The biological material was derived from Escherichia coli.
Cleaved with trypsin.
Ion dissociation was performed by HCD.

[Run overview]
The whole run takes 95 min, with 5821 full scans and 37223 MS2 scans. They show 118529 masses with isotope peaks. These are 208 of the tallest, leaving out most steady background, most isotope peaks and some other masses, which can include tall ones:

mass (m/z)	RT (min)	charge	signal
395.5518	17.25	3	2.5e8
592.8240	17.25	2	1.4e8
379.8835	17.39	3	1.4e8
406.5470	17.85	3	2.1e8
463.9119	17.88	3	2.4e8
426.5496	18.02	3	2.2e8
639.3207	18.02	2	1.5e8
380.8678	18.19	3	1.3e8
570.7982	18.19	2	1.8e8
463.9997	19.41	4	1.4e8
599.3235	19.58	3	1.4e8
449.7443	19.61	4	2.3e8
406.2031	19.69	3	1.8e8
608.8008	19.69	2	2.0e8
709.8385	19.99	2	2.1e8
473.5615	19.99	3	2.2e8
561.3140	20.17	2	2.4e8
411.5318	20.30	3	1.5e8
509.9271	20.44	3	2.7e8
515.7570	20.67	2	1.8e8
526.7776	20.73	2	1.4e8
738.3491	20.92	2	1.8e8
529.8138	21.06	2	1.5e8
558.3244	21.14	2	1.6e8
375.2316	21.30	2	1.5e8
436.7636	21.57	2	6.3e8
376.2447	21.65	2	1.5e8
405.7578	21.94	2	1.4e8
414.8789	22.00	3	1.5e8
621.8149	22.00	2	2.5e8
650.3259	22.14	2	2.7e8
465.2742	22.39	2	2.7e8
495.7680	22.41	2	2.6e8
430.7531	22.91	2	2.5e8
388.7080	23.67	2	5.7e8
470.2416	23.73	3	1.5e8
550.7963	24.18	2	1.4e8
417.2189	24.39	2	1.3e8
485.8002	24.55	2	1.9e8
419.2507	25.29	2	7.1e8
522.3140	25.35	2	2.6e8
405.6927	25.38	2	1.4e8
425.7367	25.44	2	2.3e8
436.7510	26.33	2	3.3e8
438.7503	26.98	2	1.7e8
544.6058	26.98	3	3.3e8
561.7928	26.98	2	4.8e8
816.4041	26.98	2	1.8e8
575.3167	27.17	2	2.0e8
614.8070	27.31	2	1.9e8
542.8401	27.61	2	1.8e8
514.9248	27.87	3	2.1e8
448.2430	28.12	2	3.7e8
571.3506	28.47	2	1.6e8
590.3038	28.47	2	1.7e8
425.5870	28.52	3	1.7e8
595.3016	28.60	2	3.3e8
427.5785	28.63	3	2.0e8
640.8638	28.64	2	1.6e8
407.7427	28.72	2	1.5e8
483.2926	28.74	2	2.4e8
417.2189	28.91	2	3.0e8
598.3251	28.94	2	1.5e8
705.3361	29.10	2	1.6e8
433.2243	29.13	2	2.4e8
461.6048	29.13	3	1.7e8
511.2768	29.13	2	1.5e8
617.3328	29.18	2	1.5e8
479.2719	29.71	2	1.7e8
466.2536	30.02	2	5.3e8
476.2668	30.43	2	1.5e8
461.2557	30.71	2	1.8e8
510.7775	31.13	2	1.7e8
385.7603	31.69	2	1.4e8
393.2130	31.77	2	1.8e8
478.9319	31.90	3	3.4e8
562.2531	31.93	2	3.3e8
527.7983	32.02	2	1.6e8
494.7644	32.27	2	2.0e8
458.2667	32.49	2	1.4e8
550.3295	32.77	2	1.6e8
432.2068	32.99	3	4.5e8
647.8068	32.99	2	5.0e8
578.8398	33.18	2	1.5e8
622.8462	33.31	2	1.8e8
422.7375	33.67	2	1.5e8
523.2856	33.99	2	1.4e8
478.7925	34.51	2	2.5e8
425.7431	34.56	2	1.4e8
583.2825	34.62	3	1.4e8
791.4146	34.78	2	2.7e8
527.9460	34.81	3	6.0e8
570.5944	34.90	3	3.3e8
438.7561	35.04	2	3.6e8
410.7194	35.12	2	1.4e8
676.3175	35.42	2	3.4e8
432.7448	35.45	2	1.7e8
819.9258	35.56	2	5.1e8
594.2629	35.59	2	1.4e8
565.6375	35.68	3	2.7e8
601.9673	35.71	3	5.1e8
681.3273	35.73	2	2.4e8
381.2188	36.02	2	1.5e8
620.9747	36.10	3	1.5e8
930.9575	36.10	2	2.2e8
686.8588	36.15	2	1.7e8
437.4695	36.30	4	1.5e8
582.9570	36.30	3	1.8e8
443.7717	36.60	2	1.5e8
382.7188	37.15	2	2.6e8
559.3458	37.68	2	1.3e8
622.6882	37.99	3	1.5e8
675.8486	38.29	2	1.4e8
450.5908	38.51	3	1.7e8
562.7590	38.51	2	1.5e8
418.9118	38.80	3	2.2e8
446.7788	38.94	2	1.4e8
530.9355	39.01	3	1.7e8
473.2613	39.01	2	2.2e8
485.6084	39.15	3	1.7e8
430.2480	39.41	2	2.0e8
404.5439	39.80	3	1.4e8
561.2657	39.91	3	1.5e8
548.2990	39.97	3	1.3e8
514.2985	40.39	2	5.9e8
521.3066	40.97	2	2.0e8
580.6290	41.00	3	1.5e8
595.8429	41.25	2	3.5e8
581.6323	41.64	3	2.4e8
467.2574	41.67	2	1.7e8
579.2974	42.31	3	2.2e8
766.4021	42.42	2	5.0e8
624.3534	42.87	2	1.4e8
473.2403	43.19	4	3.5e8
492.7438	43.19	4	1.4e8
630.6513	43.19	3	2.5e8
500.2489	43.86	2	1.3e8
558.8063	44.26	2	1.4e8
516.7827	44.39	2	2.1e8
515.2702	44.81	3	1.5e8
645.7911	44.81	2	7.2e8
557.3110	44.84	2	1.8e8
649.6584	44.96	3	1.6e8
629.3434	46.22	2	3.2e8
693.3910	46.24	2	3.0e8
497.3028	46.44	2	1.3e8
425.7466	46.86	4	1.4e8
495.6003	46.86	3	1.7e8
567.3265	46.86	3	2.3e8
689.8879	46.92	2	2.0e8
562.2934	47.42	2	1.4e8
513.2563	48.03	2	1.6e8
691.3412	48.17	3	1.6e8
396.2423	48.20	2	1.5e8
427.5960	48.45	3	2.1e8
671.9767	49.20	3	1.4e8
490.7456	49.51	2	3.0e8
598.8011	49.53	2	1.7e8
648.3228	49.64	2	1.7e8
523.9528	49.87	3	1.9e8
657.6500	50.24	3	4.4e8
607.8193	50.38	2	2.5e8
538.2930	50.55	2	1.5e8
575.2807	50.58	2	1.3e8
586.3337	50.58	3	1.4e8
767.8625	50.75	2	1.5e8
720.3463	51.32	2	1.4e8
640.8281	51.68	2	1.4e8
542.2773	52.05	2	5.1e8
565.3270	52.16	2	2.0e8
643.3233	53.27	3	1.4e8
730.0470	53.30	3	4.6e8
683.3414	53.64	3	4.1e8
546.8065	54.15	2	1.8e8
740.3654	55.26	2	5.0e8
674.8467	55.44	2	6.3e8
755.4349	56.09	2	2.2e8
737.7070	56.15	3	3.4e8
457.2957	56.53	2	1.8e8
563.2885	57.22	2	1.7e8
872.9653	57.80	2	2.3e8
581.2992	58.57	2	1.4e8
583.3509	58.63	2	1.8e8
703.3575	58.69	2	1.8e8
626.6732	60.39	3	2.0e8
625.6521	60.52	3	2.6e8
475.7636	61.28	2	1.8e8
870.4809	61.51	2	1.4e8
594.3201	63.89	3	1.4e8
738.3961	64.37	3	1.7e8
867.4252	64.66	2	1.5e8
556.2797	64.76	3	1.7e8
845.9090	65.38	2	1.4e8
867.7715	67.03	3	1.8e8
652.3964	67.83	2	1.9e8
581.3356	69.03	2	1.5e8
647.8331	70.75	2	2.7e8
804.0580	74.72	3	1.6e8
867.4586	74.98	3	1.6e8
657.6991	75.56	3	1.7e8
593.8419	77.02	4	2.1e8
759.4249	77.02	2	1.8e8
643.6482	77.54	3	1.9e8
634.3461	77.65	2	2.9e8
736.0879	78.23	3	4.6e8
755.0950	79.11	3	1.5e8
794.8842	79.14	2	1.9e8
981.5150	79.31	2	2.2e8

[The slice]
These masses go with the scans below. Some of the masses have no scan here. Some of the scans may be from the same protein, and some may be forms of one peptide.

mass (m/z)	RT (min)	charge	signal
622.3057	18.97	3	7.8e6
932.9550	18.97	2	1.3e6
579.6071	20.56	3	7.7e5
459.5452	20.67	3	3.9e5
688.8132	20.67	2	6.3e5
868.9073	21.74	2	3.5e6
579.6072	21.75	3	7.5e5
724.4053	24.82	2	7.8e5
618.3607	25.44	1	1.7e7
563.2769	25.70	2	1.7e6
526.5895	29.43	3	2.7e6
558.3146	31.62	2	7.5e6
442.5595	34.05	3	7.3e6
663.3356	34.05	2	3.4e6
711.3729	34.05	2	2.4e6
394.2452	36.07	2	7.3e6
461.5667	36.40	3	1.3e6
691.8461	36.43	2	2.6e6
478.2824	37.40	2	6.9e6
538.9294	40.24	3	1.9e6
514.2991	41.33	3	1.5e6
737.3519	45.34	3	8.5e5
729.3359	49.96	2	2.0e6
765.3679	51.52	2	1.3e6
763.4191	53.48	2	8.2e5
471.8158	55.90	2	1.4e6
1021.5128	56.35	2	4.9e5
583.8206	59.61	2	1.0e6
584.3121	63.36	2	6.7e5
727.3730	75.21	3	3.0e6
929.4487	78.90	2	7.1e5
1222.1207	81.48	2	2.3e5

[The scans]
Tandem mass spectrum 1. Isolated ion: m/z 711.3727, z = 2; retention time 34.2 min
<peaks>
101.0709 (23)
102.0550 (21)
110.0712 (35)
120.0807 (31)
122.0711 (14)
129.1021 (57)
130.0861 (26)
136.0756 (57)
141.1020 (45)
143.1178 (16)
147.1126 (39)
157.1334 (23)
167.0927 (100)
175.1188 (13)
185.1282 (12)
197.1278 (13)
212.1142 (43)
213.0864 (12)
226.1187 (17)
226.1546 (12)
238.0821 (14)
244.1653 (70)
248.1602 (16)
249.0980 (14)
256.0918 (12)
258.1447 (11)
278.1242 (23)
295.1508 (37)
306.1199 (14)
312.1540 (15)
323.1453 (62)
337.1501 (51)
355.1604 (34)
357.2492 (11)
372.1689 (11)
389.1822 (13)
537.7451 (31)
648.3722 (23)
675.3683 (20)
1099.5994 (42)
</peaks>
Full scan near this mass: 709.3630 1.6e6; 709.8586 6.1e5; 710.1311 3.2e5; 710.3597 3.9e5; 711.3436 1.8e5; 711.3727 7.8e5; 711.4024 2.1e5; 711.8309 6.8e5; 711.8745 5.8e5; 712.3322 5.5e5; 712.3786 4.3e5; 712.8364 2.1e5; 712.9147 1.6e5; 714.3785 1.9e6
Ion assignments: y1 (147.1126); y2 (248.1602); y6 (675.3683); y10 (1099.5994); b2 (323.1453); y1-H2O (129.1021); y1-NH3 (130.0861); b2-NH3 (306.1199); a1 (167.0927); a2 (295.1508); int(PDV) (312.1540); imm(Q) (101.0709); imm(E) (102.0550); imm(H) (110.0712)
Top candidate: H(cam)QPDVIGLQETK, very weak, 25% or (cam)-HQPDVIGLQETK, very weak, 10%
From: Exodeoxyribonuclease III (xthA, P09030), if the peptide is right

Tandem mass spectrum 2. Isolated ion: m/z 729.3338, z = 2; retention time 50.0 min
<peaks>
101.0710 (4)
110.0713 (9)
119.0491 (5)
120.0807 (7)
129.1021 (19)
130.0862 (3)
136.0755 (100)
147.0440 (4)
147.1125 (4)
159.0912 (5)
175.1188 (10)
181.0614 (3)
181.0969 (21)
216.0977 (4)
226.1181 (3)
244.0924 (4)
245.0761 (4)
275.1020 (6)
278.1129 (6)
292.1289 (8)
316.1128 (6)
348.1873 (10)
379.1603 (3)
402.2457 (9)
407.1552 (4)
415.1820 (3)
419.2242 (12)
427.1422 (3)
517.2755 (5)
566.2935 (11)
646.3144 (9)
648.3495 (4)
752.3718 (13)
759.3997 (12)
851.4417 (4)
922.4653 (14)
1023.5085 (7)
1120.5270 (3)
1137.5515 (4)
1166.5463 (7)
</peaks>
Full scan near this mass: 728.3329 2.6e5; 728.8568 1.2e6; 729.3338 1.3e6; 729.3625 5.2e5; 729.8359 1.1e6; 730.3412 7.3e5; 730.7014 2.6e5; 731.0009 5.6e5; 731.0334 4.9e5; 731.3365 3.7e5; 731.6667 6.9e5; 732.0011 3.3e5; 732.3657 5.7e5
Ion assignments: y1 (147.1125); y4 (348.1873); y5 (419.2242); y6 (566.2935); y7 (752.3718); y8 (851.4417); y11 (1166.5463); b2 (292.1289); b3 (407.1552); y1-H2O (129.1021); y1-NH3 (130.0862); b2-NH3 (275.1020); a3 (379.1603); int(QD-CO) (216.0977); int(QD) (244.0924); int(DE) (245.0761); int(DEA) (316.1128); int(DEAV) (415.1820); imm(Q) (101.0710); imm(F) (120.0807); imm(Y) (136.0755); imm(W) (159.0912)
Top candidate: YQDEAVWFAGGSK, strong, 90%
From: Uncharacterized protein YgfM (ygfM, P64558)

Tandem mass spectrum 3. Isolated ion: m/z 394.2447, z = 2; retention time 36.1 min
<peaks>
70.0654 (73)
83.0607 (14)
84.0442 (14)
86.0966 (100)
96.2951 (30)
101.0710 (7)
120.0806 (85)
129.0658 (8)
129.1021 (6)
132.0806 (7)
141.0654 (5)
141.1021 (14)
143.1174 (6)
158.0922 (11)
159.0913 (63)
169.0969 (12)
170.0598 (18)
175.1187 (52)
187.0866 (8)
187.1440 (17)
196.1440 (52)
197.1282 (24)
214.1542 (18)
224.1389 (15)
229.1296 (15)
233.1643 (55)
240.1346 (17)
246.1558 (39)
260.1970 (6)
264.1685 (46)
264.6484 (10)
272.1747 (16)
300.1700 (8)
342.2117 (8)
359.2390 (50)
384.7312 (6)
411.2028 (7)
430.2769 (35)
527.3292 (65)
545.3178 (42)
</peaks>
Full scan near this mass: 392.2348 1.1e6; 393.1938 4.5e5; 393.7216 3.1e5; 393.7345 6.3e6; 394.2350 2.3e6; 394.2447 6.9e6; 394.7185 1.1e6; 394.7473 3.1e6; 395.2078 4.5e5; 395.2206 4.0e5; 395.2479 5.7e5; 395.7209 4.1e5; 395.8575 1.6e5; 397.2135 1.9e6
Ion assignments: y1 (175.1187); y3 (359.2390); y4 (430.2769); y5 (527.3292); y5^2 (264.1685); y1-NH3 (158.0922); y3-NH3 (342.2117); a2 (233.1643); int(PA-CO) (141.1021); int(PA) (169.0969); int(PAA) (240.1346); imm(P) (70.0654); imm(L/I) (86.0966); imm(F) (120.0806)
Top candidate: FIPAALR, strong, 95%
From: Uncharacterized protein YgfM (ygfM, P64558)

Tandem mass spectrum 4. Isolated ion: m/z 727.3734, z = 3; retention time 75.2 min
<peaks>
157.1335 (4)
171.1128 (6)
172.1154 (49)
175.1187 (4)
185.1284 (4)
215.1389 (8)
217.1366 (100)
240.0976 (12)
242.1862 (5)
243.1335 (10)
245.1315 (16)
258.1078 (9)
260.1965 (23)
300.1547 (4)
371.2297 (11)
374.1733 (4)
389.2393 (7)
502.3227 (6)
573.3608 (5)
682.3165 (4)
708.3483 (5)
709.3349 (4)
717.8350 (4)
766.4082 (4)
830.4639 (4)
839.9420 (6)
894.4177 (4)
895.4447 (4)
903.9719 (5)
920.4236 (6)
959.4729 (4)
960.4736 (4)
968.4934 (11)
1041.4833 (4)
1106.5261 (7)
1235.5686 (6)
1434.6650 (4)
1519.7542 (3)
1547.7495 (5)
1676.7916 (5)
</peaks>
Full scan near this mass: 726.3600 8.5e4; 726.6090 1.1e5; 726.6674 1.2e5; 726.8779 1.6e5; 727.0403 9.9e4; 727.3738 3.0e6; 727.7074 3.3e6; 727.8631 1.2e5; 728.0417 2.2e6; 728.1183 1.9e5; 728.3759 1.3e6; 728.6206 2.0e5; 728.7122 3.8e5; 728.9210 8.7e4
Ion assignments: y2 (260.1965); y3 (389.2393); y4 (502.3227); y5 (573.3608); y7 (830.4639); y13^2 (766.4082); y14^2 (839.9420); y15^2 (903.9719); y16^2 (968.4934); b2 (245.1315); b3 (374.1733); y2-H2O (242.1862); y3-H2O (371.2297); a2 (217.1366); int(AL-CO) (157.1335); int(AL) (185.1284); int(IE-CO) (215.1389); int(EQ-H2O) (240.0976); int(IE) (243.1335); int(EQ) (258.1078)
Top candidate: MIEQFFRPDSVEQALELK, very strong, 99%
From: Uncharacterized protein YgfM (ygfM, P64558)

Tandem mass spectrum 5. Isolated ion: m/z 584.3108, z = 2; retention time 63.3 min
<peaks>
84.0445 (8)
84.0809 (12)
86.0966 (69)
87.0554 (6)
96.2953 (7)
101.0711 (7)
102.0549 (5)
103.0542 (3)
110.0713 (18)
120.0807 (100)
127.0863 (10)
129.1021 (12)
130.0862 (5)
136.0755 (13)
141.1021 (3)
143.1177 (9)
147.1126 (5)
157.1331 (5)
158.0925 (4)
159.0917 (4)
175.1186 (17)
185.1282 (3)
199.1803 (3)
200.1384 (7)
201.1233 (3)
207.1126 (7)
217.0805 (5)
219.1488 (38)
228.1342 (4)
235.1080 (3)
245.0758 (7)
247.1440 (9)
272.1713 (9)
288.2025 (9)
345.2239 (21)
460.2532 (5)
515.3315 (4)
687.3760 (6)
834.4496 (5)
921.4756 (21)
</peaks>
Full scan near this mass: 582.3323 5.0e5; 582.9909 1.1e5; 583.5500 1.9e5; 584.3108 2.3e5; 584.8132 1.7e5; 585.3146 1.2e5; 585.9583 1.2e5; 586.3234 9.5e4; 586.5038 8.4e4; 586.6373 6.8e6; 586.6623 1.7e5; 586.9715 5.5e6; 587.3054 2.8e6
Ion assignments: y1 (175.1186); y2 (288.2025); y3 (345.2239); y4 (460.2532); y6 (687.3760); y7 (834.4496); y8 (921.4756); b2 (247.1440); y1-NH3 (158.0925); a2 (219.1488); int(NI-CO) (200.1384); int(SF-CO) (207.1126); int(NI) (228.1342); int(SF) (235.1080); imm(L/I) (86.0966); imm(N) (87.0554); imm(F) (120.0807)
Top candidate: FVSFNIN(deam)GLR, very strong, 98%
From: Exodeoxyribonuclease III (xthA, P09030)

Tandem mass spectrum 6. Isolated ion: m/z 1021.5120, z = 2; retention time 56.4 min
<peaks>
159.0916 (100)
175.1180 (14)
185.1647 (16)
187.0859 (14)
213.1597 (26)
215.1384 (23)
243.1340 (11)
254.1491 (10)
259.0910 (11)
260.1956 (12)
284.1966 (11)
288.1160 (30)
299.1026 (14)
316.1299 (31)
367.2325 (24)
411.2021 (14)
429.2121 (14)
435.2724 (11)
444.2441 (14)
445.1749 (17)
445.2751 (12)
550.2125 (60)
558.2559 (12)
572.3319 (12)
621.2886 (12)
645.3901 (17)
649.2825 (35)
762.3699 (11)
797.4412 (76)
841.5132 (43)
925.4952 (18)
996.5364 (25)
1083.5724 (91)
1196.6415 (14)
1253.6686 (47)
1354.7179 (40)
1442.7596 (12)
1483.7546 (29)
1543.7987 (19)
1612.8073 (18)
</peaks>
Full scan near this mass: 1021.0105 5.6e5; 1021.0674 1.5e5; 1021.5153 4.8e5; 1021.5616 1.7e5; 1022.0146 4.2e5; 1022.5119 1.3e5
Ion assignments: y1 (175.1180); y3 (435.2724); y4 (572.3319); y6 (797.4412); y7 (925.4952); y8 (996.5364); y9 (1083.5724); y10 (1196.6415); y11 (1253.6686); y12 (1354.7179); y13 (1483.7546); y14 (1612.8073); b2 (243.1340); b3 (429.2121); b4 (558.2559); b3-H2O (411.2021); a2 (215.1384); int(EE) (259.0910); int(WE) (316.1299); int(WEE) (445.1749); imm(W) (159.0916)
Top candidate: ELWEETGISAQPQHFIR as its M+1 isotope, very strong, 99%
From: Phosphatase NudJ (nudJ, P0AEI8)

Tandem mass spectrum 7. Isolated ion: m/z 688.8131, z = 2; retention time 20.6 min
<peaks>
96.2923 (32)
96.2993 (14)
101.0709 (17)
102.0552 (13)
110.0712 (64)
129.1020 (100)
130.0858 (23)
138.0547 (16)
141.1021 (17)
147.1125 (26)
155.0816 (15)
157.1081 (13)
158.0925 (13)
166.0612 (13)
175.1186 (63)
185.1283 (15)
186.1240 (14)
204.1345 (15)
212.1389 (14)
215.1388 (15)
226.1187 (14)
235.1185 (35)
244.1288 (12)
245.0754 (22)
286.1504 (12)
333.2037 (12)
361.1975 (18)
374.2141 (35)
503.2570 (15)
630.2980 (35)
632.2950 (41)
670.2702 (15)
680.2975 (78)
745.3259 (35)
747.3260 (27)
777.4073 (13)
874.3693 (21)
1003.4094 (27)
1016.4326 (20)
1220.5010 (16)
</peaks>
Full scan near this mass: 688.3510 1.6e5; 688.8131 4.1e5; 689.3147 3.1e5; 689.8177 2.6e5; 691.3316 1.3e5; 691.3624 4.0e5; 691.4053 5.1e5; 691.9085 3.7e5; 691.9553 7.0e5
Ion assignments: y1 (175.1186); y3 (374.2141); y4 (503.2570); y5 (632.2950); y6 (747.3260); y9 (1016.4326); b3 (361.1975); b6 (630.2980); b7 (745.3259); b8 (874.3693); b9 (1003.4094); y1-H2O (157.1081); y1-NH3 (158.0925); y2-NH3 (286.1504); a3 (333.2037); p-NH3^2 (680.2975); int(PG) (155.0816); int(DE) (245.0754); imm(Q) (101.0709); imm(E) (102.0552)
Top candidate: RGFPGDDEEAQR, very strong, 99%
From: Exodeoxyribonuclease III (xthA, P09030)

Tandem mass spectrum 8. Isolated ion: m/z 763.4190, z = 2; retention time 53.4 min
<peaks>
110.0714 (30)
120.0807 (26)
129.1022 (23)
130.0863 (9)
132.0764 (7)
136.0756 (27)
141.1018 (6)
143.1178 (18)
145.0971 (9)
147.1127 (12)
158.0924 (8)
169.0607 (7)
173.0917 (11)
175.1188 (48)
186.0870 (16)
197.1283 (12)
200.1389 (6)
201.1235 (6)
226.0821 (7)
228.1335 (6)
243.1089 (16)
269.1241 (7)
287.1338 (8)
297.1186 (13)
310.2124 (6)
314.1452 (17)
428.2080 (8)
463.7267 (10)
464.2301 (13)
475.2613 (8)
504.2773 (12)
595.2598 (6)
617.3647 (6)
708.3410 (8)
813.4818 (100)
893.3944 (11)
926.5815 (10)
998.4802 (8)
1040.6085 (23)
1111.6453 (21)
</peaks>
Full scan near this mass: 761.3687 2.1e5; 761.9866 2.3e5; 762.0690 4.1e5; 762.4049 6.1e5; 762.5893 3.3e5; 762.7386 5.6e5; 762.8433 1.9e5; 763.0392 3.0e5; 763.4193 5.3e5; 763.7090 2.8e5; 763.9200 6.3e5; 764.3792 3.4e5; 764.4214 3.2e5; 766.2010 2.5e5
Ion assignments: nothing assigned
Top candidate: unknown

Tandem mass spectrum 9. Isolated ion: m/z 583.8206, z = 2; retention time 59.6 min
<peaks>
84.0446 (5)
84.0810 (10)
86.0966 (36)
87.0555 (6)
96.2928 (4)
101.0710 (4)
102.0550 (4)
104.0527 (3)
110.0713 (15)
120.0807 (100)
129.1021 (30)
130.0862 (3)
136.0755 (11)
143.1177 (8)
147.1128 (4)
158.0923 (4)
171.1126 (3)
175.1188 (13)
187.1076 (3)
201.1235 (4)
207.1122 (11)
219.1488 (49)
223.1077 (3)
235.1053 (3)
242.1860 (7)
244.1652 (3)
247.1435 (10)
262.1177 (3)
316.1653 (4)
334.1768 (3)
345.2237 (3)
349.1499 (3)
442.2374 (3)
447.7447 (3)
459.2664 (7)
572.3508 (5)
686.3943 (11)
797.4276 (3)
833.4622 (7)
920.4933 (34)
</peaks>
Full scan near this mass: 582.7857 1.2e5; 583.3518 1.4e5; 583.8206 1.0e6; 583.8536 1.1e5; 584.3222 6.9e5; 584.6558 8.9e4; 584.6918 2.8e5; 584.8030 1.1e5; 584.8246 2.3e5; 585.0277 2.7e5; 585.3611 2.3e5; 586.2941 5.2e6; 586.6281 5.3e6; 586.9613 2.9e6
Relative to scan 5, the neutral mass is about 0.98 Da lighter. Recurring here: that scan's b2, y1 and y3. Shifted by that mass: scan 5's y4 to 459.2664, y6 to 686.3943, y7 to 833.4622, y8 to 920.4933.
Ion assignments: y1 (175.1188); y3 (345.2237); y4 (459.2664); y5 (572.3508); y6 (686.3943); y7 (833.4622); y8 (920.4933); b2 (247.1435); b3 (334.1768); y1-NH3 (158.0923); y4-NH3 (442.2374); b3-H2O (316.1653); a2 (219.1488); int(GL-CO) (143.1177); int(GL) (171.1126); int(VS) (187.1076); int(SF-CO) (207.1122); int(SF) (235.1053); int(FN) (262.1177); int(SFN) (349.1499); imm(L/I) (86.0966); imm(N) (87.0555); imm(F) (120.0807)
Top candidate: FVSFNINGLR, very strong, 99%
From: Exodeoxyribonuclease III (xthA, P09030)

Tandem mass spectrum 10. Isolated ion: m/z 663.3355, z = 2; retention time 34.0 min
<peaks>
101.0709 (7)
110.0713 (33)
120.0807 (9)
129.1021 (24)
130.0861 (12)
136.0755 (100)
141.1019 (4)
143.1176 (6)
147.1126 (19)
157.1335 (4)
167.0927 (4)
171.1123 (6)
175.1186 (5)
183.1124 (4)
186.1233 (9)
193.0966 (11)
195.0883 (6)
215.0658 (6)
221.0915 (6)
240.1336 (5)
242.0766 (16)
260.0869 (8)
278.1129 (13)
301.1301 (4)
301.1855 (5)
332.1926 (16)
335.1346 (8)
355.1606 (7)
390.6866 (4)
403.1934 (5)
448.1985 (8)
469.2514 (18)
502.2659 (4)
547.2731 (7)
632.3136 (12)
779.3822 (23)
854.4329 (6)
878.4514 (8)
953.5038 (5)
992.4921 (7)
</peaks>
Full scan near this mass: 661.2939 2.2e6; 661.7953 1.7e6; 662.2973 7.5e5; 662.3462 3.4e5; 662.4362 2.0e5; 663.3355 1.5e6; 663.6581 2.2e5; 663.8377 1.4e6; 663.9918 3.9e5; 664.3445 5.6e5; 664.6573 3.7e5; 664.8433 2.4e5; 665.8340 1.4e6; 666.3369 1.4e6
Ion assignments: y1 (147.1126); y3 (332.1926); y4 (469.2514); y5 (632.3136); y6 (779.3822); y7 (878.4514); y8 (992.4921); b2 (171.1123); y1-H2O (129.1021); y1-NH3 (130.0861); a2 (143.1176); int(HG-CO) (167.0927); int(GY-CO) (193.0966); int(HG) (195.0883); int(GY) (221.0915); int(YN) (278.1129); int(YH) (301.1301); int(GYN) (335.1346); int(FYH) (448.1985); imm(Q) (101.0709); imm(H) (110.0713); imm(F) (120.0807); imm(Y) (136.0755)
Top candidate: LGYNVFYHGQK, very strong, 99%
From: Exodeoxyribonuclease III (xthA, P09030)

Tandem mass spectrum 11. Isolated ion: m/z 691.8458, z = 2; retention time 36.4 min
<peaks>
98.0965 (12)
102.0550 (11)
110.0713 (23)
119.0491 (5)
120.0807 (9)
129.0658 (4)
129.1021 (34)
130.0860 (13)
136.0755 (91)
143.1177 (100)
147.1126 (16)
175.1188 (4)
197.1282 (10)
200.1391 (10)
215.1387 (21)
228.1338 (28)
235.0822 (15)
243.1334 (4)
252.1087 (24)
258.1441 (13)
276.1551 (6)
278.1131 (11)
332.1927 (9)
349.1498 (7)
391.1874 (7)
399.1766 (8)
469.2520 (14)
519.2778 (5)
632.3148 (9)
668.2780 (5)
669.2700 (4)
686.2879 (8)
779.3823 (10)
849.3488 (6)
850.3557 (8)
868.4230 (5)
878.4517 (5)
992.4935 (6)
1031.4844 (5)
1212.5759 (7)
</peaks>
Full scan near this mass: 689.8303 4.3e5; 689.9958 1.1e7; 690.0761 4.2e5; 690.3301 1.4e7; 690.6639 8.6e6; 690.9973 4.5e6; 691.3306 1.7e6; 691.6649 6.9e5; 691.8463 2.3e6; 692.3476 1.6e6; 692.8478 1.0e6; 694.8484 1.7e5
Compared with scan 10, the neutral mass is about 57.02 Da heavier. Recurring here: that scan's y1, y3, y4, y5, y6, y7 and y8. Shifted by that mass: that scan's b2 to 228.1338.
Ion assignments: y1 (147.1126); y3 (332.1927); y4 (469.2520); y5 (632.3148); y6 (779.3823); y7 (878.4517); y8 (992.4935); y10 (1212.5759); b2 (228.1338); y1-H2O (129.1021); y1-NH3 (130.0860); y2-NH3 (258.1441); a1 (143.1177); a2 (200.1391); int(YN) (278.1131); imm(H) (110.0713); imm(F) (120.0807); imm(Y) (136.0755)
Top candidate: (cam)-LGYNVFYHGQK, strong, 85%
From: Exodeoxyribonuclease III (xthA, P09030)

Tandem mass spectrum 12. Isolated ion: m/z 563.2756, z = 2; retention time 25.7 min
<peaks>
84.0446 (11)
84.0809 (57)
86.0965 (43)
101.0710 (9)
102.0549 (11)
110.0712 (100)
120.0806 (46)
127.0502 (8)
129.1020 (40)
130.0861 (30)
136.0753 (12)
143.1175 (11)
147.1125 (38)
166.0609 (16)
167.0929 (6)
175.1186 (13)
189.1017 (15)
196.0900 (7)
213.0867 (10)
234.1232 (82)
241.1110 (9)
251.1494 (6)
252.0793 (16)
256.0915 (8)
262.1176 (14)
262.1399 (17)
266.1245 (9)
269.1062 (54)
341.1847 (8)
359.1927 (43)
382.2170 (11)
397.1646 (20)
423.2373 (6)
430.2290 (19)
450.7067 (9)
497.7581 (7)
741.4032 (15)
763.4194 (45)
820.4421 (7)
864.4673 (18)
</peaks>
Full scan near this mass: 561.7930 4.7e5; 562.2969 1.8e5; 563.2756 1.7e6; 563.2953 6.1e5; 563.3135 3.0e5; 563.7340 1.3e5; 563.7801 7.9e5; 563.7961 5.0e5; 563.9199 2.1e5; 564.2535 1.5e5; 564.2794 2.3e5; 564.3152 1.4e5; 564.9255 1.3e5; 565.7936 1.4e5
Ion assignments: y1 (147.1125); y2 (262.1399); y3 (359.1927); y4 (430.2290); y8^2 (497.7581); b2 (269.1062); b3 (397.1646); y1-H2O (129.1020); y1-NH3 (130.0861); y3-H2O (341.1847); a2 (241.1110); int(PD) (213.0867); int(HQ) (266.1245); imm(Q-NH3) (84.0446); imm(K-NH3) (84.0809); imm(L/I) (86.0965); imm(Q) (101.0710); imm(H) (110.0712)
Top candidate: MHQWIAPDK, strong, 90%
From: Phosphatase NudJ (nudJ, P0AEI8)

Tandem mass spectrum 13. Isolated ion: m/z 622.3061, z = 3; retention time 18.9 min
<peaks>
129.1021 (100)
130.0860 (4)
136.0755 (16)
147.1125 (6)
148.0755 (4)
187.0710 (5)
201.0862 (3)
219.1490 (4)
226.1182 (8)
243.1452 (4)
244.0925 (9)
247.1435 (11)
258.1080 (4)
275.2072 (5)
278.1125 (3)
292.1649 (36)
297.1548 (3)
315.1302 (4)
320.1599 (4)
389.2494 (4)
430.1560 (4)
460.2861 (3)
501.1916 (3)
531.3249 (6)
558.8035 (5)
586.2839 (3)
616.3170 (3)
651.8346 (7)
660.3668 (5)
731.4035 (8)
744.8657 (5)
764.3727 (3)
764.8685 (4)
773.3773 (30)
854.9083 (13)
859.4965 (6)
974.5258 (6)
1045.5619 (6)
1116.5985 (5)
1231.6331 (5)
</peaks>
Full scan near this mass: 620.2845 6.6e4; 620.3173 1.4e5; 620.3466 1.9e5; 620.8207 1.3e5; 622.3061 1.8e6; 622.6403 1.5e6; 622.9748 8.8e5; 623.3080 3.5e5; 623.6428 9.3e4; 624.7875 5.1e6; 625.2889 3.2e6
Ion assignments: y1 (147.1125); y2 (275.2072); y3 (389.2494); y4 (460.2861); y5 (531.3249); y6 (660.3668); y7 (731.4035); y8 (859.4965); y9 (974.5258); y10 (1045.5619); y11 (1116.5985); y11^2 (558.8035); y12 (1231.6331); y12^2 (616.3170); y13^2 (651.8346); y15^2 (744.8657); y16^2 (773.3773); y17^2 (854.9083); b2 (320.1599); y1-NH3 (130.0860); y16-H2O^2 (764.3727); y16-NH3^2 (764.8685); a1 (129.1021); a2 (292.1649); int(GE) (187.0710); int(EA) (201.0862); int(NK) (243.1452); int(GGE) (244.0925); int(GEA) (258.1080); int(YGG) (278.1125); int(GGEA) (315.1302); imm(Y) (136.0755)
Top candidate: (cam)-VYGGEADAADKAEAANKK, strong, 85%
From: Fumarate reductase flavoprotein subunit (frdA, P00363)

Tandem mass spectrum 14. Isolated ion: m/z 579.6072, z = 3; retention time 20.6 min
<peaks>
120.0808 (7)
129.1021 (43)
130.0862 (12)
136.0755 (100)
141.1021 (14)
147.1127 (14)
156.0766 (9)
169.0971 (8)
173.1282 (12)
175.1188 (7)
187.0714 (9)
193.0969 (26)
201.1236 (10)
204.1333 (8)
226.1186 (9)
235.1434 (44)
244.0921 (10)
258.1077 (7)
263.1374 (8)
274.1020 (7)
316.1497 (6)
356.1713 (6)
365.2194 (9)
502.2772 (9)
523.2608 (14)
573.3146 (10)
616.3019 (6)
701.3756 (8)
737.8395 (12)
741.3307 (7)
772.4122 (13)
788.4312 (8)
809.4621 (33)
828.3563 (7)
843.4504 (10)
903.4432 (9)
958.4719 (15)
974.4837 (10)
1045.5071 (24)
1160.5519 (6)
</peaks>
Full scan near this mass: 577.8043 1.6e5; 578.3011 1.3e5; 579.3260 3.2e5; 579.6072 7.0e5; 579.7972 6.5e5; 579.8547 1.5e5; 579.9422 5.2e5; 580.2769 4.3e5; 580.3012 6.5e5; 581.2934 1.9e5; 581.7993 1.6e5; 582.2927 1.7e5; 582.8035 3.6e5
Ion assignments: y1 (147.1127); y7 (788.4312); y8 (903.4432); y9 (974.4837); y10 (1045.5071); y10^2 (523.2608); y11 (1160.5519); y12^2 (616.3019); y15^2 (737.8395); b2 (263.1374); y1-H2O (129.1021); y1-NH3 (130.0862); a2 (235.1434); int(GE) (187.0714); int(GGE) (244.0921); int(GEA) (258.1077); imm(Y) (136.0755)
Top candidate: VYGGEADAADK(cam)AEAANK, weak, 45% or VYGGEADAADKAE(cam)AANK, very weak, 20%
From: Fumarate reductase flavoprotein subunit (frdA, P00363), if the peptide is right

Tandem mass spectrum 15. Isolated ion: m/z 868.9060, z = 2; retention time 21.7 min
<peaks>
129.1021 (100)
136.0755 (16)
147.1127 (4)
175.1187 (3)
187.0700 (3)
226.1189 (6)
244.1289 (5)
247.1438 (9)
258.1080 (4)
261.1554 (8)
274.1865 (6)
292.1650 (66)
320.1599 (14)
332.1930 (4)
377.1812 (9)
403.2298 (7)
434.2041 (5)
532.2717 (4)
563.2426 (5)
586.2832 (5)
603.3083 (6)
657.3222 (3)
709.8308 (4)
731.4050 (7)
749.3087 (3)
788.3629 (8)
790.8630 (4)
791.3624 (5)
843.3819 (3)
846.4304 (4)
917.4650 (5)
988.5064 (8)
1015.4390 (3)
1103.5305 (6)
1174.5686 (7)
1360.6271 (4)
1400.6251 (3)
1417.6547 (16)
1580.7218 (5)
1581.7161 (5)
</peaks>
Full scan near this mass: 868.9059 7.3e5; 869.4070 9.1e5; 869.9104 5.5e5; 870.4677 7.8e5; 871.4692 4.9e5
Against scan 13, the neutral mass is about 128.10 Da lighter. Recurring here: that scan's b2 and y1. Moved by the same mass: scan 13's y3 to 261.1554 (y2 here), y4 to 332.1930 (y3 here), y5 to 403.2298 (y4 here), y6 to 532.2717 (y5 here), y7 to 603.3083 (y6 here).
Ion assignments: y1 (147.1127); y2 (261.1554); y3 (332.1930); y4 (403.2298); y5 (532.2717); y6 (603.3083); y7 (731.4050); y8 (846.4304); y9 (917.4650); y10 (988.5064); y11 (1103.5305); y12 (1174.5686); y14 (1360.6271); y15 (1417.6547); y16 (1580.7218); y16^2 (790.8630); b2 (320.1599); b3 (377.1812); b4 (434.2041); b5 (563.2426); b7 (749.3087); y2-NH3 (244.1289); y6-NH3 (586.2832); y15-NH3 (1400.6251); a1 (129.1021); a2 (292.1650); int(GE) (187.0700); int(GEA) (258.1080); imm(Y) (136.0755); y16^2 M+1 (791.3624); y16 M+1 (1581.7161)
Top candidate: (cam)-VYGGEADAADKAEAANK, strong, 90%
From: Fumarate reductase flavoprotein subunit (frdA, P00363)

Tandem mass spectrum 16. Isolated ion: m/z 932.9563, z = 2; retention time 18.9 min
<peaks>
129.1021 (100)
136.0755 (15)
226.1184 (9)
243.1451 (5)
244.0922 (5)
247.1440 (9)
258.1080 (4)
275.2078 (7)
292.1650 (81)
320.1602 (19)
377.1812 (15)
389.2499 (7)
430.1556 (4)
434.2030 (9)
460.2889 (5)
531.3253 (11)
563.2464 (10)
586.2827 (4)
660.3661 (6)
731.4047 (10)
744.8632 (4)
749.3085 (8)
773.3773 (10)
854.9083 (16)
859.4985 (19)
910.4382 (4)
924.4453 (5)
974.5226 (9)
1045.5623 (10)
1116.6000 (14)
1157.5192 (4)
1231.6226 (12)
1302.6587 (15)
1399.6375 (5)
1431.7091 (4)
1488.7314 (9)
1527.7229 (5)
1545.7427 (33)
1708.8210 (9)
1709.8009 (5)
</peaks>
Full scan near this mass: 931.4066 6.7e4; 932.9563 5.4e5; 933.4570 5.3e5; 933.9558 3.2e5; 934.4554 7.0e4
The same neutral mass as scan 13, in a different charge state and at about the same time. Recurring here: scan 13's y8, y9, y10, y11, y12, y15^2, y16^2 and y17^2.
Ion assignments: y2 (275.2078); y3 (389.2499); y4 (460.2889); y5 (531.3253); y6 (660.3661); y7 (731.4047); y8 (859.4985); y9 (974.5226); y10 (1045.5623); y11 (1116.6000); y12 (1231.6226); y13 (1302.6587); y14 (1431.7091); y15 (1488.7314); y15^2 (744.8632); y16 (1545.7427); y16^2 (773.3773); y17 (1708.8210); y17^2 (854.9083); b2 (320.1602); b3 (377.1812); b4 (434.2030); b5 (563.2464); b7 (749.3085); a1 (129.1021); a2 (292.1650); p-NH3^2 (924.4453); int(NK) (243.1451); int(GGE) (244.0922); int(GEA) (258.1080); imm(Y) (136.0755)
Top candidate: (cam)-VYGGEADAADKAEAANKK, strong, 85%
From: Fumarate reductase flavoprotein subunit (frdA, P00363)

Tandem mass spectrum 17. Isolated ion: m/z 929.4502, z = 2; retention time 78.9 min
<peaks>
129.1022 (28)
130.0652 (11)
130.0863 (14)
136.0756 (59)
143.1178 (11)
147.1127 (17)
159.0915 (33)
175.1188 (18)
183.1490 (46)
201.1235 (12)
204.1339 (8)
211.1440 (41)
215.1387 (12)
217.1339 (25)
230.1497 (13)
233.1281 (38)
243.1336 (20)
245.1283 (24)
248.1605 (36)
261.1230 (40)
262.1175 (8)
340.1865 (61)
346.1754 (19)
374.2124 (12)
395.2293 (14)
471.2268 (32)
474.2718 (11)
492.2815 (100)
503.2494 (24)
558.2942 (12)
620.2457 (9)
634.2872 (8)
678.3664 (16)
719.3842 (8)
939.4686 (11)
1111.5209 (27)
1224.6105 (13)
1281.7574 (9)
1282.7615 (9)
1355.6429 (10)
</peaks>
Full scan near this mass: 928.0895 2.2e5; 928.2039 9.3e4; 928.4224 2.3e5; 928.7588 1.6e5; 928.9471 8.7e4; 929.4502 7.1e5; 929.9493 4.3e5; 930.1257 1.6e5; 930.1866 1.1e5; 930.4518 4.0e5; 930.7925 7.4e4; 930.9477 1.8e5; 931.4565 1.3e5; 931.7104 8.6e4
Ion assignments: y1 (147.1127); y2 (248.1605); y3 (395.2293); y4 (492.2815); y5 (678.3664); y7 (939.4686); y9 (1111.5209); y10 (1224.6105); y11 (1355.6429); b2 (261.1230); b4 (503.2494); b5 (634.2872); y1-H2O (129.1022); y1-NH3 (130.0863); y2-H2O (230.1497); y4-H2O (474.2718); a2 (233.1281); int(PL-CO) (183.1490); int(PL) (211.1440); int(LE-CO) (215.1387); int(PF-CO) (217.1339); int(LE) (243.1336); int(PF) (245.1283); int(FN) (262.1175); int(PLE) (340.1865); int(PFT) (346.1754); int(PLEM) (471.2268); imm(Y) (136.0756); imm(W) (159.0915)
Top candidate: YPLEMIGDFNWPFTK, very strong, 99%
From: Phosphatase NudJ (nudJ, P0AEI8)

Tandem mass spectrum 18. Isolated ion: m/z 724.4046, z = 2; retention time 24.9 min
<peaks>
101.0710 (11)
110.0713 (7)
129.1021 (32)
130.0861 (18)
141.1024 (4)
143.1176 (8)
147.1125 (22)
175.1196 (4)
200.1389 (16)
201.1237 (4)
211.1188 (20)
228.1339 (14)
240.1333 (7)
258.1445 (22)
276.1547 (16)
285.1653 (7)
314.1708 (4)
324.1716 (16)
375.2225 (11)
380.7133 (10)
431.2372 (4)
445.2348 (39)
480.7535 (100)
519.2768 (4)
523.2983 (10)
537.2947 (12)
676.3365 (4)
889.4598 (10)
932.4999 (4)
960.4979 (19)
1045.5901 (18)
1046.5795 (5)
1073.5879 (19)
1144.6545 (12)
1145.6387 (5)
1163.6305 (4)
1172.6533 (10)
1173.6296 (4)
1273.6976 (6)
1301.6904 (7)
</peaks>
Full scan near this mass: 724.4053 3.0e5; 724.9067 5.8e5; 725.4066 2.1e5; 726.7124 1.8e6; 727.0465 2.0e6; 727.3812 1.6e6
Ion assignments: y1 (147.1125); y2 (276.1547); y3 (375.2225); y10 (1163.6305); b2 (285.1653); b4 (519.2768); b6^2 (380.7133); b7 (889.4598); b7^2 (445.2348); b8 (960.4979); b8^2 (480.7535); b9 (1073.5879); b9^2 (537.2947); b10 (1172.6533); b11 (1301.6904); y1-H2O (129.1021); y1-NH3 (130.0861); y2-H2O (258.1445); y10-H2O (1145.6387); a1 (101.0710); a8 (932.4999); a9 (1045.5901); a10 (1144.6545); a11 (1273.6976); int(LEA) (314.1708); int(PHQLEA) (676.3365); imm(H) (110.0713)
Top candidate: (cam)-ARPHQLEAIVEK, weak, 50% or ARPH(cam)QLEAIVEK, very weak, 15%
From: Exodeoxyribonuclease III (xthA, P09030), if the peptide is right

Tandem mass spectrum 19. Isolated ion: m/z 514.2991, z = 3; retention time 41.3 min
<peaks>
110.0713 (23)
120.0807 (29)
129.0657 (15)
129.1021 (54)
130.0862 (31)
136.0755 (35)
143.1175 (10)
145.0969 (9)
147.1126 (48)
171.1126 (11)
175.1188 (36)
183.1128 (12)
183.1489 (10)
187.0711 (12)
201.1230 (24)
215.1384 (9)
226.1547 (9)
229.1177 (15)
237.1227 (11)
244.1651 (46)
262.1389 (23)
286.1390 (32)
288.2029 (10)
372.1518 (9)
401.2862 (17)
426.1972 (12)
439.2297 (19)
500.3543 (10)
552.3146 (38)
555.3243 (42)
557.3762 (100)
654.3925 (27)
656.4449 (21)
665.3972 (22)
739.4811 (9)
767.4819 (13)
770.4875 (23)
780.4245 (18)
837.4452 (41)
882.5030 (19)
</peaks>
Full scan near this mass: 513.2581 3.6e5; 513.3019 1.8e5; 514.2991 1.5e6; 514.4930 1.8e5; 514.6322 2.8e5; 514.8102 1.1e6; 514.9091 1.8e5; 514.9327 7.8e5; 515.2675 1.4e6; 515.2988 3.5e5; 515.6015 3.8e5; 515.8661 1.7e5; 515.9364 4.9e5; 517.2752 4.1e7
Ion assignments: nothing assigned
Top candidate: unknown
A peptide near this m/z would explain some peaks: AGENVGVLLR/2 at m/z 514.30, with b2 (129.0657); y1 (175.1188); y2 (288.2029); b4 (372.1518); y3 (401.2862); y4 (500.3543); y5 (557.3762); y6 (656.4449); y7 (770.4875)

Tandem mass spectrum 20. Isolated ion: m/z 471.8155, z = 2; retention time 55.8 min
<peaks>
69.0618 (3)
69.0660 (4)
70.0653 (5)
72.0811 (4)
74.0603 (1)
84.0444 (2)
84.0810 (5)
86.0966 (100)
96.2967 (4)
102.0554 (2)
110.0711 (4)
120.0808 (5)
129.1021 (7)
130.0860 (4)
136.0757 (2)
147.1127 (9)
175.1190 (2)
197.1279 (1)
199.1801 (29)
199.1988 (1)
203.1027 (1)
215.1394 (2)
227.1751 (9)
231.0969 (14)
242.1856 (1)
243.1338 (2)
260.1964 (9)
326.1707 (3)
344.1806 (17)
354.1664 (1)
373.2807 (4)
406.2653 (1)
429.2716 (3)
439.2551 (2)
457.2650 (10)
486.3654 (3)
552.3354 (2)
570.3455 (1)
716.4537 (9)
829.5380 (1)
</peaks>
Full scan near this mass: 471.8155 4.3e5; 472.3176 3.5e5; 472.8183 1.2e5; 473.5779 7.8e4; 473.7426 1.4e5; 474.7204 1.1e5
Ion assignments: y1 (147.1127); y2 (260.1964); y3 (373.2807); y4 (486.3654); y6 (716.4537); y7 (829.5380); b2 (227.1751); b4 (457.2650); b5 (570.3455); y1-H2O (129.1021); y1-NH3 (130.0860); y2-H2O (242.1856); y7-H2O^2 (406.2653); b4-H2O (439.2551); b5-H2O (552.3354); a2 (199.1801); a4 (429.2716); int(LT-H2O) (197.1279); int(TE-CO) (203.1027); int(LT) (215.1394); int(TE) (231.0969); int(EI) (243.1338); int(LTE-H2O) (326.1707); int(LTE) (344.1806); imm(T) (74.0603); imm(E-H2O) (84.0444); imm(K-NH3) (84.0810); imm(L/I) (86.0966); imm(E) (102.0554)
Top candidate: LLTEIIIK, very strong, 99%
From: Uncharacterized protein YgfM (ygfM, P64558)

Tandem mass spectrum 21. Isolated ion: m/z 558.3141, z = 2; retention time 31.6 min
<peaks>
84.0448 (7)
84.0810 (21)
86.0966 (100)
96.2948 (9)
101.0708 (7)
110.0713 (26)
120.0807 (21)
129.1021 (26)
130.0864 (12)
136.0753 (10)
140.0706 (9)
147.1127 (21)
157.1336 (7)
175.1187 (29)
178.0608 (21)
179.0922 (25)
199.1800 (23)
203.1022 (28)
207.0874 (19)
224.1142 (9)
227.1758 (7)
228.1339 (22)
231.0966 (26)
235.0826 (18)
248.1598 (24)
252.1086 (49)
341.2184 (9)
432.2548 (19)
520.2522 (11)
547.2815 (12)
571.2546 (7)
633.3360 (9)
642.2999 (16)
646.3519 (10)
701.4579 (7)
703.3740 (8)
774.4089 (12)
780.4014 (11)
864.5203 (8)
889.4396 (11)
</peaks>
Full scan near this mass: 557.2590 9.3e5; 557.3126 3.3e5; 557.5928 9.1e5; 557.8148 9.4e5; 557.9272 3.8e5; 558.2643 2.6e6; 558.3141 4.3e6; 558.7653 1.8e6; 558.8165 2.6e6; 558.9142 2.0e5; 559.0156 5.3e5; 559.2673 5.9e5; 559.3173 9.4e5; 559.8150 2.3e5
Ion assignments: y1 (147.1127); y2 (248.1598); y7 (701.4579); y8 (864.5203); b2 (252.1086); b5 (571.2546); b6 (642.2999); y1-H2O (129.1021); y1-NH3 (130.0864); a2 (224.1142); int(GVA) (228.1339); int(GVAL) (341.2184); imm(K-NH3) (84.0810); imm(L/I) (86.0966); imm(H) (110.0713); imm(Y) (136.0753)
Top candidate: (cam)-GHYGVALLTK, weak, 40% or GH(cam)YGVALLTK, very weak, 35%
From: Exodeoxyribonuclease III (xthA, P09030), if the peptide is right

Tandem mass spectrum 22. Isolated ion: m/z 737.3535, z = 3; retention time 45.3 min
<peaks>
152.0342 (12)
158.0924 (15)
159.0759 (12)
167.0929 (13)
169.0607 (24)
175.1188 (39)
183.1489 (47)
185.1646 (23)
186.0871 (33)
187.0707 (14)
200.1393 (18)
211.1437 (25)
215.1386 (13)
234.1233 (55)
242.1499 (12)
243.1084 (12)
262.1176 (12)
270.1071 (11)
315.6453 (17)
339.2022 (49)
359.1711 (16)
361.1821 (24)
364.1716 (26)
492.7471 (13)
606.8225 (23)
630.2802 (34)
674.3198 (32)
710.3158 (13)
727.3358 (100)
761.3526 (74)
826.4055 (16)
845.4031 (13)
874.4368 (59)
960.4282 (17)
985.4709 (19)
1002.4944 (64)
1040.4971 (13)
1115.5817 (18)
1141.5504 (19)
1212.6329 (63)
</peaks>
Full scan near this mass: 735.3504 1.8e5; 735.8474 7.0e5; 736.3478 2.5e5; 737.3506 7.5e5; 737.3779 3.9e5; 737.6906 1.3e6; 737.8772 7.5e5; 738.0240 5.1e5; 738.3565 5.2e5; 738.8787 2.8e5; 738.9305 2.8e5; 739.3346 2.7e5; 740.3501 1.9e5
Ion assignments: y1 (175.1188); y3 (361.1821); y6 (630.2802); y6^2 (315.6453); y7 (727.3358); y7^2 (364.1716); y8 (826.4055); y10 (1040.4971); y11 (1141.5504); b2 (186.0871); b3 (243.1084); y7-NH3 (710.3158); b2-NH3 (169.0607); a2 (158.0924); int(PGD) (270.1071)
Top candidate: GQGETLAFAGHTDVVPPGDADR, strong, 90%
From: Succinyl-diaminopimelate desuccinylase (dapE, Q8XBE0)
Further peaks fit a co-eluting peptide: NFPIQLSGGEQQR/2 at m/z 737.38, with b2 (262.1176); b3 (359.1711); y6 (674.3198); y7 (761.3526); y8 (874.4368); y9 (1002.4944); y10 (1115.5817); y11 (1212.6329)

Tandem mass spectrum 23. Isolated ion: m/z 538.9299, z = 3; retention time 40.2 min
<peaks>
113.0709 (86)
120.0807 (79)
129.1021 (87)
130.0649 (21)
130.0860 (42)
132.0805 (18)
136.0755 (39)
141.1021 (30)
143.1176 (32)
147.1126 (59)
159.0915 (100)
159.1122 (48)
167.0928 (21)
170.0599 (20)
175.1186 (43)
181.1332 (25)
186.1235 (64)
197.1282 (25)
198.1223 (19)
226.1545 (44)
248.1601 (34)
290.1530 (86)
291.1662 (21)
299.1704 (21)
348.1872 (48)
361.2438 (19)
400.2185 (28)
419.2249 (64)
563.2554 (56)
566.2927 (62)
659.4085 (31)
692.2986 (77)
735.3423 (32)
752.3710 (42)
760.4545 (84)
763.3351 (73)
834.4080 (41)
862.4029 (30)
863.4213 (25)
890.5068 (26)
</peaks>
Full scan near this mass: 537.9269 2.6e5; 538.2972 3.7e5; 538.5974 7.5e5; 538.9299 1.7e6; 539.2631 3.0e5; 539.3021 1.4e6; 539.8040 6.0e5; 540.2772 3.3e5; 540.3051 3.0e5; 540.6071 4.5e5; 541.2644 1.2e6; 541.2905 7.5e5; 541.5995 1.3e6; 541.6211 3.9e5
Ion assignments: y1 (147.1126); y3 (291.1662); y4 (348.1872); y5 (419.2249); y6 (566.2927); y7 (752.3710); b4 (563.2554); b5 (692.2986); b6 (763.3351); b7 (862.4029); y1-H2O (129.1021); y1-NH3 (130.0860); y7-NH3 (735.3423); y8-NH3 (834.4080); imm(F) (120.0807); imm(Y) (136.0755); imm(W) (159.0915)
Top candidate: RYQDEAVWFAGGSK as its M+1 isotope, very strong, 99%
From: Uncharacterized protein YgfM (ygfM, P64558)

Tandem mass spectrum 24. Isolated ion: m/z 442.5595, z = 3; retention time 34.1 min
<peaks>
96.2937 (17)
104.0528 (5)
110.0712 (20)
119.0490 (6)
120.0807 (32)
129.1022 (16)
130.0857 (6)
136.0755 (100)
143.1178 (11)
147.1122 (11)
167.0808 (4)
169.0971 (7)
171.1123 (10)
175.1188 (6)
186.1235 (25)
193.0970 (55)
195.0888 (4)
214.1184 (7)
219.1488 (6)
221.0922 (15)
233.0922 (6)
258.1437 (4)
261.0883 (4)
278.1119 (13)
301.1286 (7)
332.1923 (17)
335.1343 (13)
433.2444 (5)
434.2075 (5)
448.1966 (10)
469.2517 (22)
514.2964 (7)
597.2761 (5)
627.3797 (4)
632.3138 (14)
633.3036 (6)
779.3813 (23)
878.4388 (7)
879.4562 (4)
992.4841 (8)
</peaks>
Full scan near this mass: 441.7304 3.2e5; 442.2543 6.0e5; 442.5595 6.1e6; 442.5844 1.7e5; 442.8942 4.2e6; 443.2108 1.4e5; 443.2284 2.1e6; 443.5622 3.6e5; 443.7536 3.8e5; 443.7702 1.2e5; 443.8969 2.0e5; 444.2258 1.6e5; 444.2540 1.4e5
The same neutral mass as scan 10, at another charge and at about the same time. Recurring here: scan 10's b2, y1, y3, y4, y5, y6 and y8.
Ion assignments: y1 (147.1122); y3 (332.1923); y4 (469.2517); y5 (632.3138); y6 (779.3813); y8 (992.4841); b2 (171.1123); y1-H2O (129.1022); y1-NH3 (130.0857); y2-NH3 (258.1437); a2 (143.1178); int(NV-CO) (186.1235); int(GY-CO) (193.0970); int(HG) (195.0888); int(NV) (214.1184); int(GY) (221.0922); int(YN) (278.1119); int(YH) (301.1286); int(GYN) (335.1343); int(FYH) (448.1966); imm(H) (110.0712); imm(F) (120.0807); imm(Y) (136.0755)
Top candidate: LGYNVFYHGQK, very strong, 99%
From: Exodeoxyribonuclease III (xthA, P09030)

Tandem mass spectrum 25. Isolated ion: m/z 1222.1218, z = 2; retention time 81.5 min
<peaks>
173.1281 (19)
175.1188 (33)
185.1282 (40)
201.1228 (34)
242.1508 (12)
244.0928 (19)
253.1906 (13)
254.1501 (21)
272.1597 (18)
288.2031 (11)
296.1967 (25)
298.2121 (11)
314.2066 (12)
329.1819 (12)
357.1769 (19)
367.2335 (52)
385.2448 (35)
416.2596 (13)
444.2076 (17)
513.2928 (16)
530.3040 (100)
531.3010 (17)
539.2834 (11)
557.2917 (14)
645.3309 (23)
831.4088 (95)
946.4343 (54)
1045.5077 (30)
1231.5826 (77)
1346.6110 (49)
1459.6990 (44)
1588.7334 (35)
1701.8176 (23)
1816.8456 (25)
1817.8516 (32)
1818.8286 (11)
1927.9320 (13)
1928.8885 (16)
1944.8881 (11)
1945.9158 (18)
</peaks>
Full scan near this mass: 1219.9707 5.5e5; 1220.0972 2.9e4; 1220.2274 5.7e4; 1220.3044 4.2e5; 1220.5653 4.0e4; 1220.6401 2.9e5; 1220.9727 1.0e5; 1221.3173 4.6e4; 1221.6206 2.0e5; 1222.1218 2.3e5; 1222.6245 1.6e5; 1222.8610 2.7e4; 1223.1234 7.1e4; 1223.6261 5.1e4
Ion assignments: y1 (175.1188); y2 (288.2031); y4 (416.2596); y5 (530.3040); y6 (645.3309); y7 (831.4088); y8 (946.4343); y9 (1045.5077); y10 (1231.5826); y11 (1346.6110); y12 (1459.6990); y13 (1588.7334); y14 (1701.8176); y15 (1816.8456); b2 (185.1282); b3 (298.2121); b4 (385.2448); b4-H2O (367.2335); int(IS-CO) (173.1281); int(IS) (201.1228); int(LQ) (242.1508); int(QD) (244.0928); int(AIS-H2O) (254.1501); int(AIS) (272.1597); int(ISL-H2O) (296.1967); int(ISL) (314.2066); int(SLQ) (329.1819); int(LQD) (357.1769); int(SLQD) (444.2076); y15 M+1 (1817.8516)
Top candidate: IAISLQDLELDWVDWDNGALR as its M+1 isotope, very strong, 99%
From: Uncharacterized protein YgfM (ygfM, P64558)

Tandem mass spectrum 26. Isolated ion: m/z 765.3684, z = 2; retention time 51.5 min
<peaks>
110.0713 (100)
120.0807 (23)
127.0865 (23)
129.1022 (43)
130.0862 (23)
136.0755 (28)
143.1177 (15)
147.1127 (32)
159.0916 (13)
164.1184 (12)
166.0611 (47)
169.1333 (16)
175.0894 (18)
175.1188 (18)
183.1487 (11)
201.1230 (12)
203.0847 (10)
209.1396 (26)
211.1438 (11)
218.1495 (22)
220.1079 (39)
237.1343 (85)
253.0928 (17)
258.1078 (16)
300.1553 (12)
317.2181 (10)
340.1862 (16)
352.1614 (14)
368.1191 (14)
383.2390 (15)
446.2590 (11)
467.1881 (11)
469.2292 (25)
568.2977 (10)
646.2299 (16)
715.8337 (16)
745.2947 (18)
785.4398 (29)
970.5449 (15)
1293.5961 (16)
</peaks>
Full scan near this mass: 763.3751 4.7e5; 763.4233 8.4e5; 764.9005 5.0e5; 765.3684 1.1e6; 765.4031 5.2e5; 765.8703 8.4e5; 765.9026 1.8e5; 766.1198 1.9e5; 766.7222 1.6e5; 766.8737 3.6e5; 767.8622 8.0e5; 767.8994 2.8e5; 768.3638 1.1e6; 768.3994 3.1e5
Ion assignments: y1 (147.1127); y2 (218.1495); y3 (317.2181); y4 (446.2590); y7 (785.4398); y11 (1293.5961); y12^2 (715.8337); b2 (237.1343); b3 (352.1614); b4 (467.1881); b6 (745.2947); y1-H2O (129.1022); y1-NH3 (130.0862); y2-NH3 (201.1230); a2 (209.1396); int(PL-CO) (183.1487); int(PL) (211.1438); int(HD) (253.0928); int(EVA) (300.1553); int(PLE) (340.1862); int(HDD) (368.1191); int(PLEE) (469.2292); int(PLEEV) (568.2977); imm(H) (110.0713); imm(F) (120.0807)
Top candidate: VHDDMFPLEEVAK, very strong, 99%
From: Exodeoxyribonuclease III (xthA, P09030)

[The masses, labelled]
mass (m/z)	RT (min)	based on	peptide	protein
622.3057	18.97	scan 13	(cam)-VYGGEADAADKAEAANKK	frdA
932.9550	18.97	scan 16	(cam)-VYGGEADAADKAEAANKK	frdA
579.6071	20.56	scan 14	VYGGEADAADK(cam)AEAANK (only a guess)	frdA, if the peptide is right
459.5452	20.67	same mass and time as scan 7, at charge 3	RGFPGDDEEAQR	xthA
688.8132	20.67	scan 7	RGFPGDDEEAQR	xthA
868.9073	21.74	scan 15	(cam)-VYGGEADAADKAEAANK	frdA
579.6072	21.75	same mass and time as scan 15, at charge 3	(cam)-VYGGEADAADKAEAANK	frdA
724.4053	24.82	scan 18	(cam)-ARPHQLEAIVEK (uncertain)	xthA, if the peptide is right
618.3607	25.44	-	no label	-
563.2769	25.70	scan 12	MHQWIAPDK	nudJ
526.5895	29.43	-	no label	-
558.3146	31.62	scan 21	(cam)-GHYGVALLTK (only a guess)	xthA, if the peptide is right
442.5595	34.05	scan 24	LGYNVFYHGQK	xthA
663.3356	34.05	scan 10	LGYNVFYHGQK	xthA
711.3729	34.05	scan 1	H(cam)QPDVIGLQETK (only a guess)	xthA, if the peptide is right
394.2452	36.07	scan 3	FIPAALR	ygfM
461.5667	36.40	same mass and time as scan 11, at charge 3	(cam)-LGYNVFYHGQK	xthA
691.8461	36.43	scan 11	(cam)-LGYNVFYHGQK	xthA
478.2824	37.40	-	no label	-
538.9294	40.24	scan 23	RYQDEAVWFAGGSK as its M+1 isotope	ygfM
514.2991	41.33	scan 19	no label	-
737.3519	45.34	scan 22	GQGETLAFAGHTDVVPPGDADR	dapE
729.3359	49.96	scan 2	YQDEAVWFAGGSK	ygfM
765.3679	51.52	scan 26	VHDDMFPLEEVAK	xthA
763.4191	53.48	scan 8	no label	-
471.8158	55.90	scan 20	LLTEIIIK	ygfM
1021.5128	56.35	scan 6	ELWEETGISAQPQHFIR as its M+1 isotope	nudJ
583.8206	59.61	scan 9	FVSFNINGLR	xthA
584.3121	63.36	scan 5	FVSFNIN(deam)GLR	xthA
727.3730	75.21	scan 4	MIEQFFRPDSVEQALELK	ygfM
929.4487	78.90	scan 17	YPLEMIGDFNWPFTK	nudJ
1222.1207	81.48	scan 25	IAISLQDLELDWVDWDNGALR as its M+1 isotope	ygfM

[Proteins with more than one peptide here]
- Scans 2, 3, 4, 20, 23 and 25: 6 peptides of Uncharacterized protein YgfM (ygfM, P64558). These scans cover residues 1-18, 20-33, 45-65, 80-86 and 148-155 of its 259 residues.
- Scans 5, 7, 9, 10, 11, 24 and 26: 4 peptides of Exodeoxyribonuclease III (xthA, P09030). These scans cover residues 3-12, 37-60 and 78-89 of its 268 residues. Scans 1, 18 and 21 may belong here too.
- Scans 6, 12 and 17: 3 peptides of Phosphatase NudJ (nudJ, P0AEI8). These scans cover residues 51-76 and 136-150 of its 153 residues.
- Scans 13, 15 and 16: 2 peptides of Fumarate reductase flavoprotein subunit (frdA, P00363). These scans cover residues 580-597 of its 602 residues. Scan 14 may belong here too.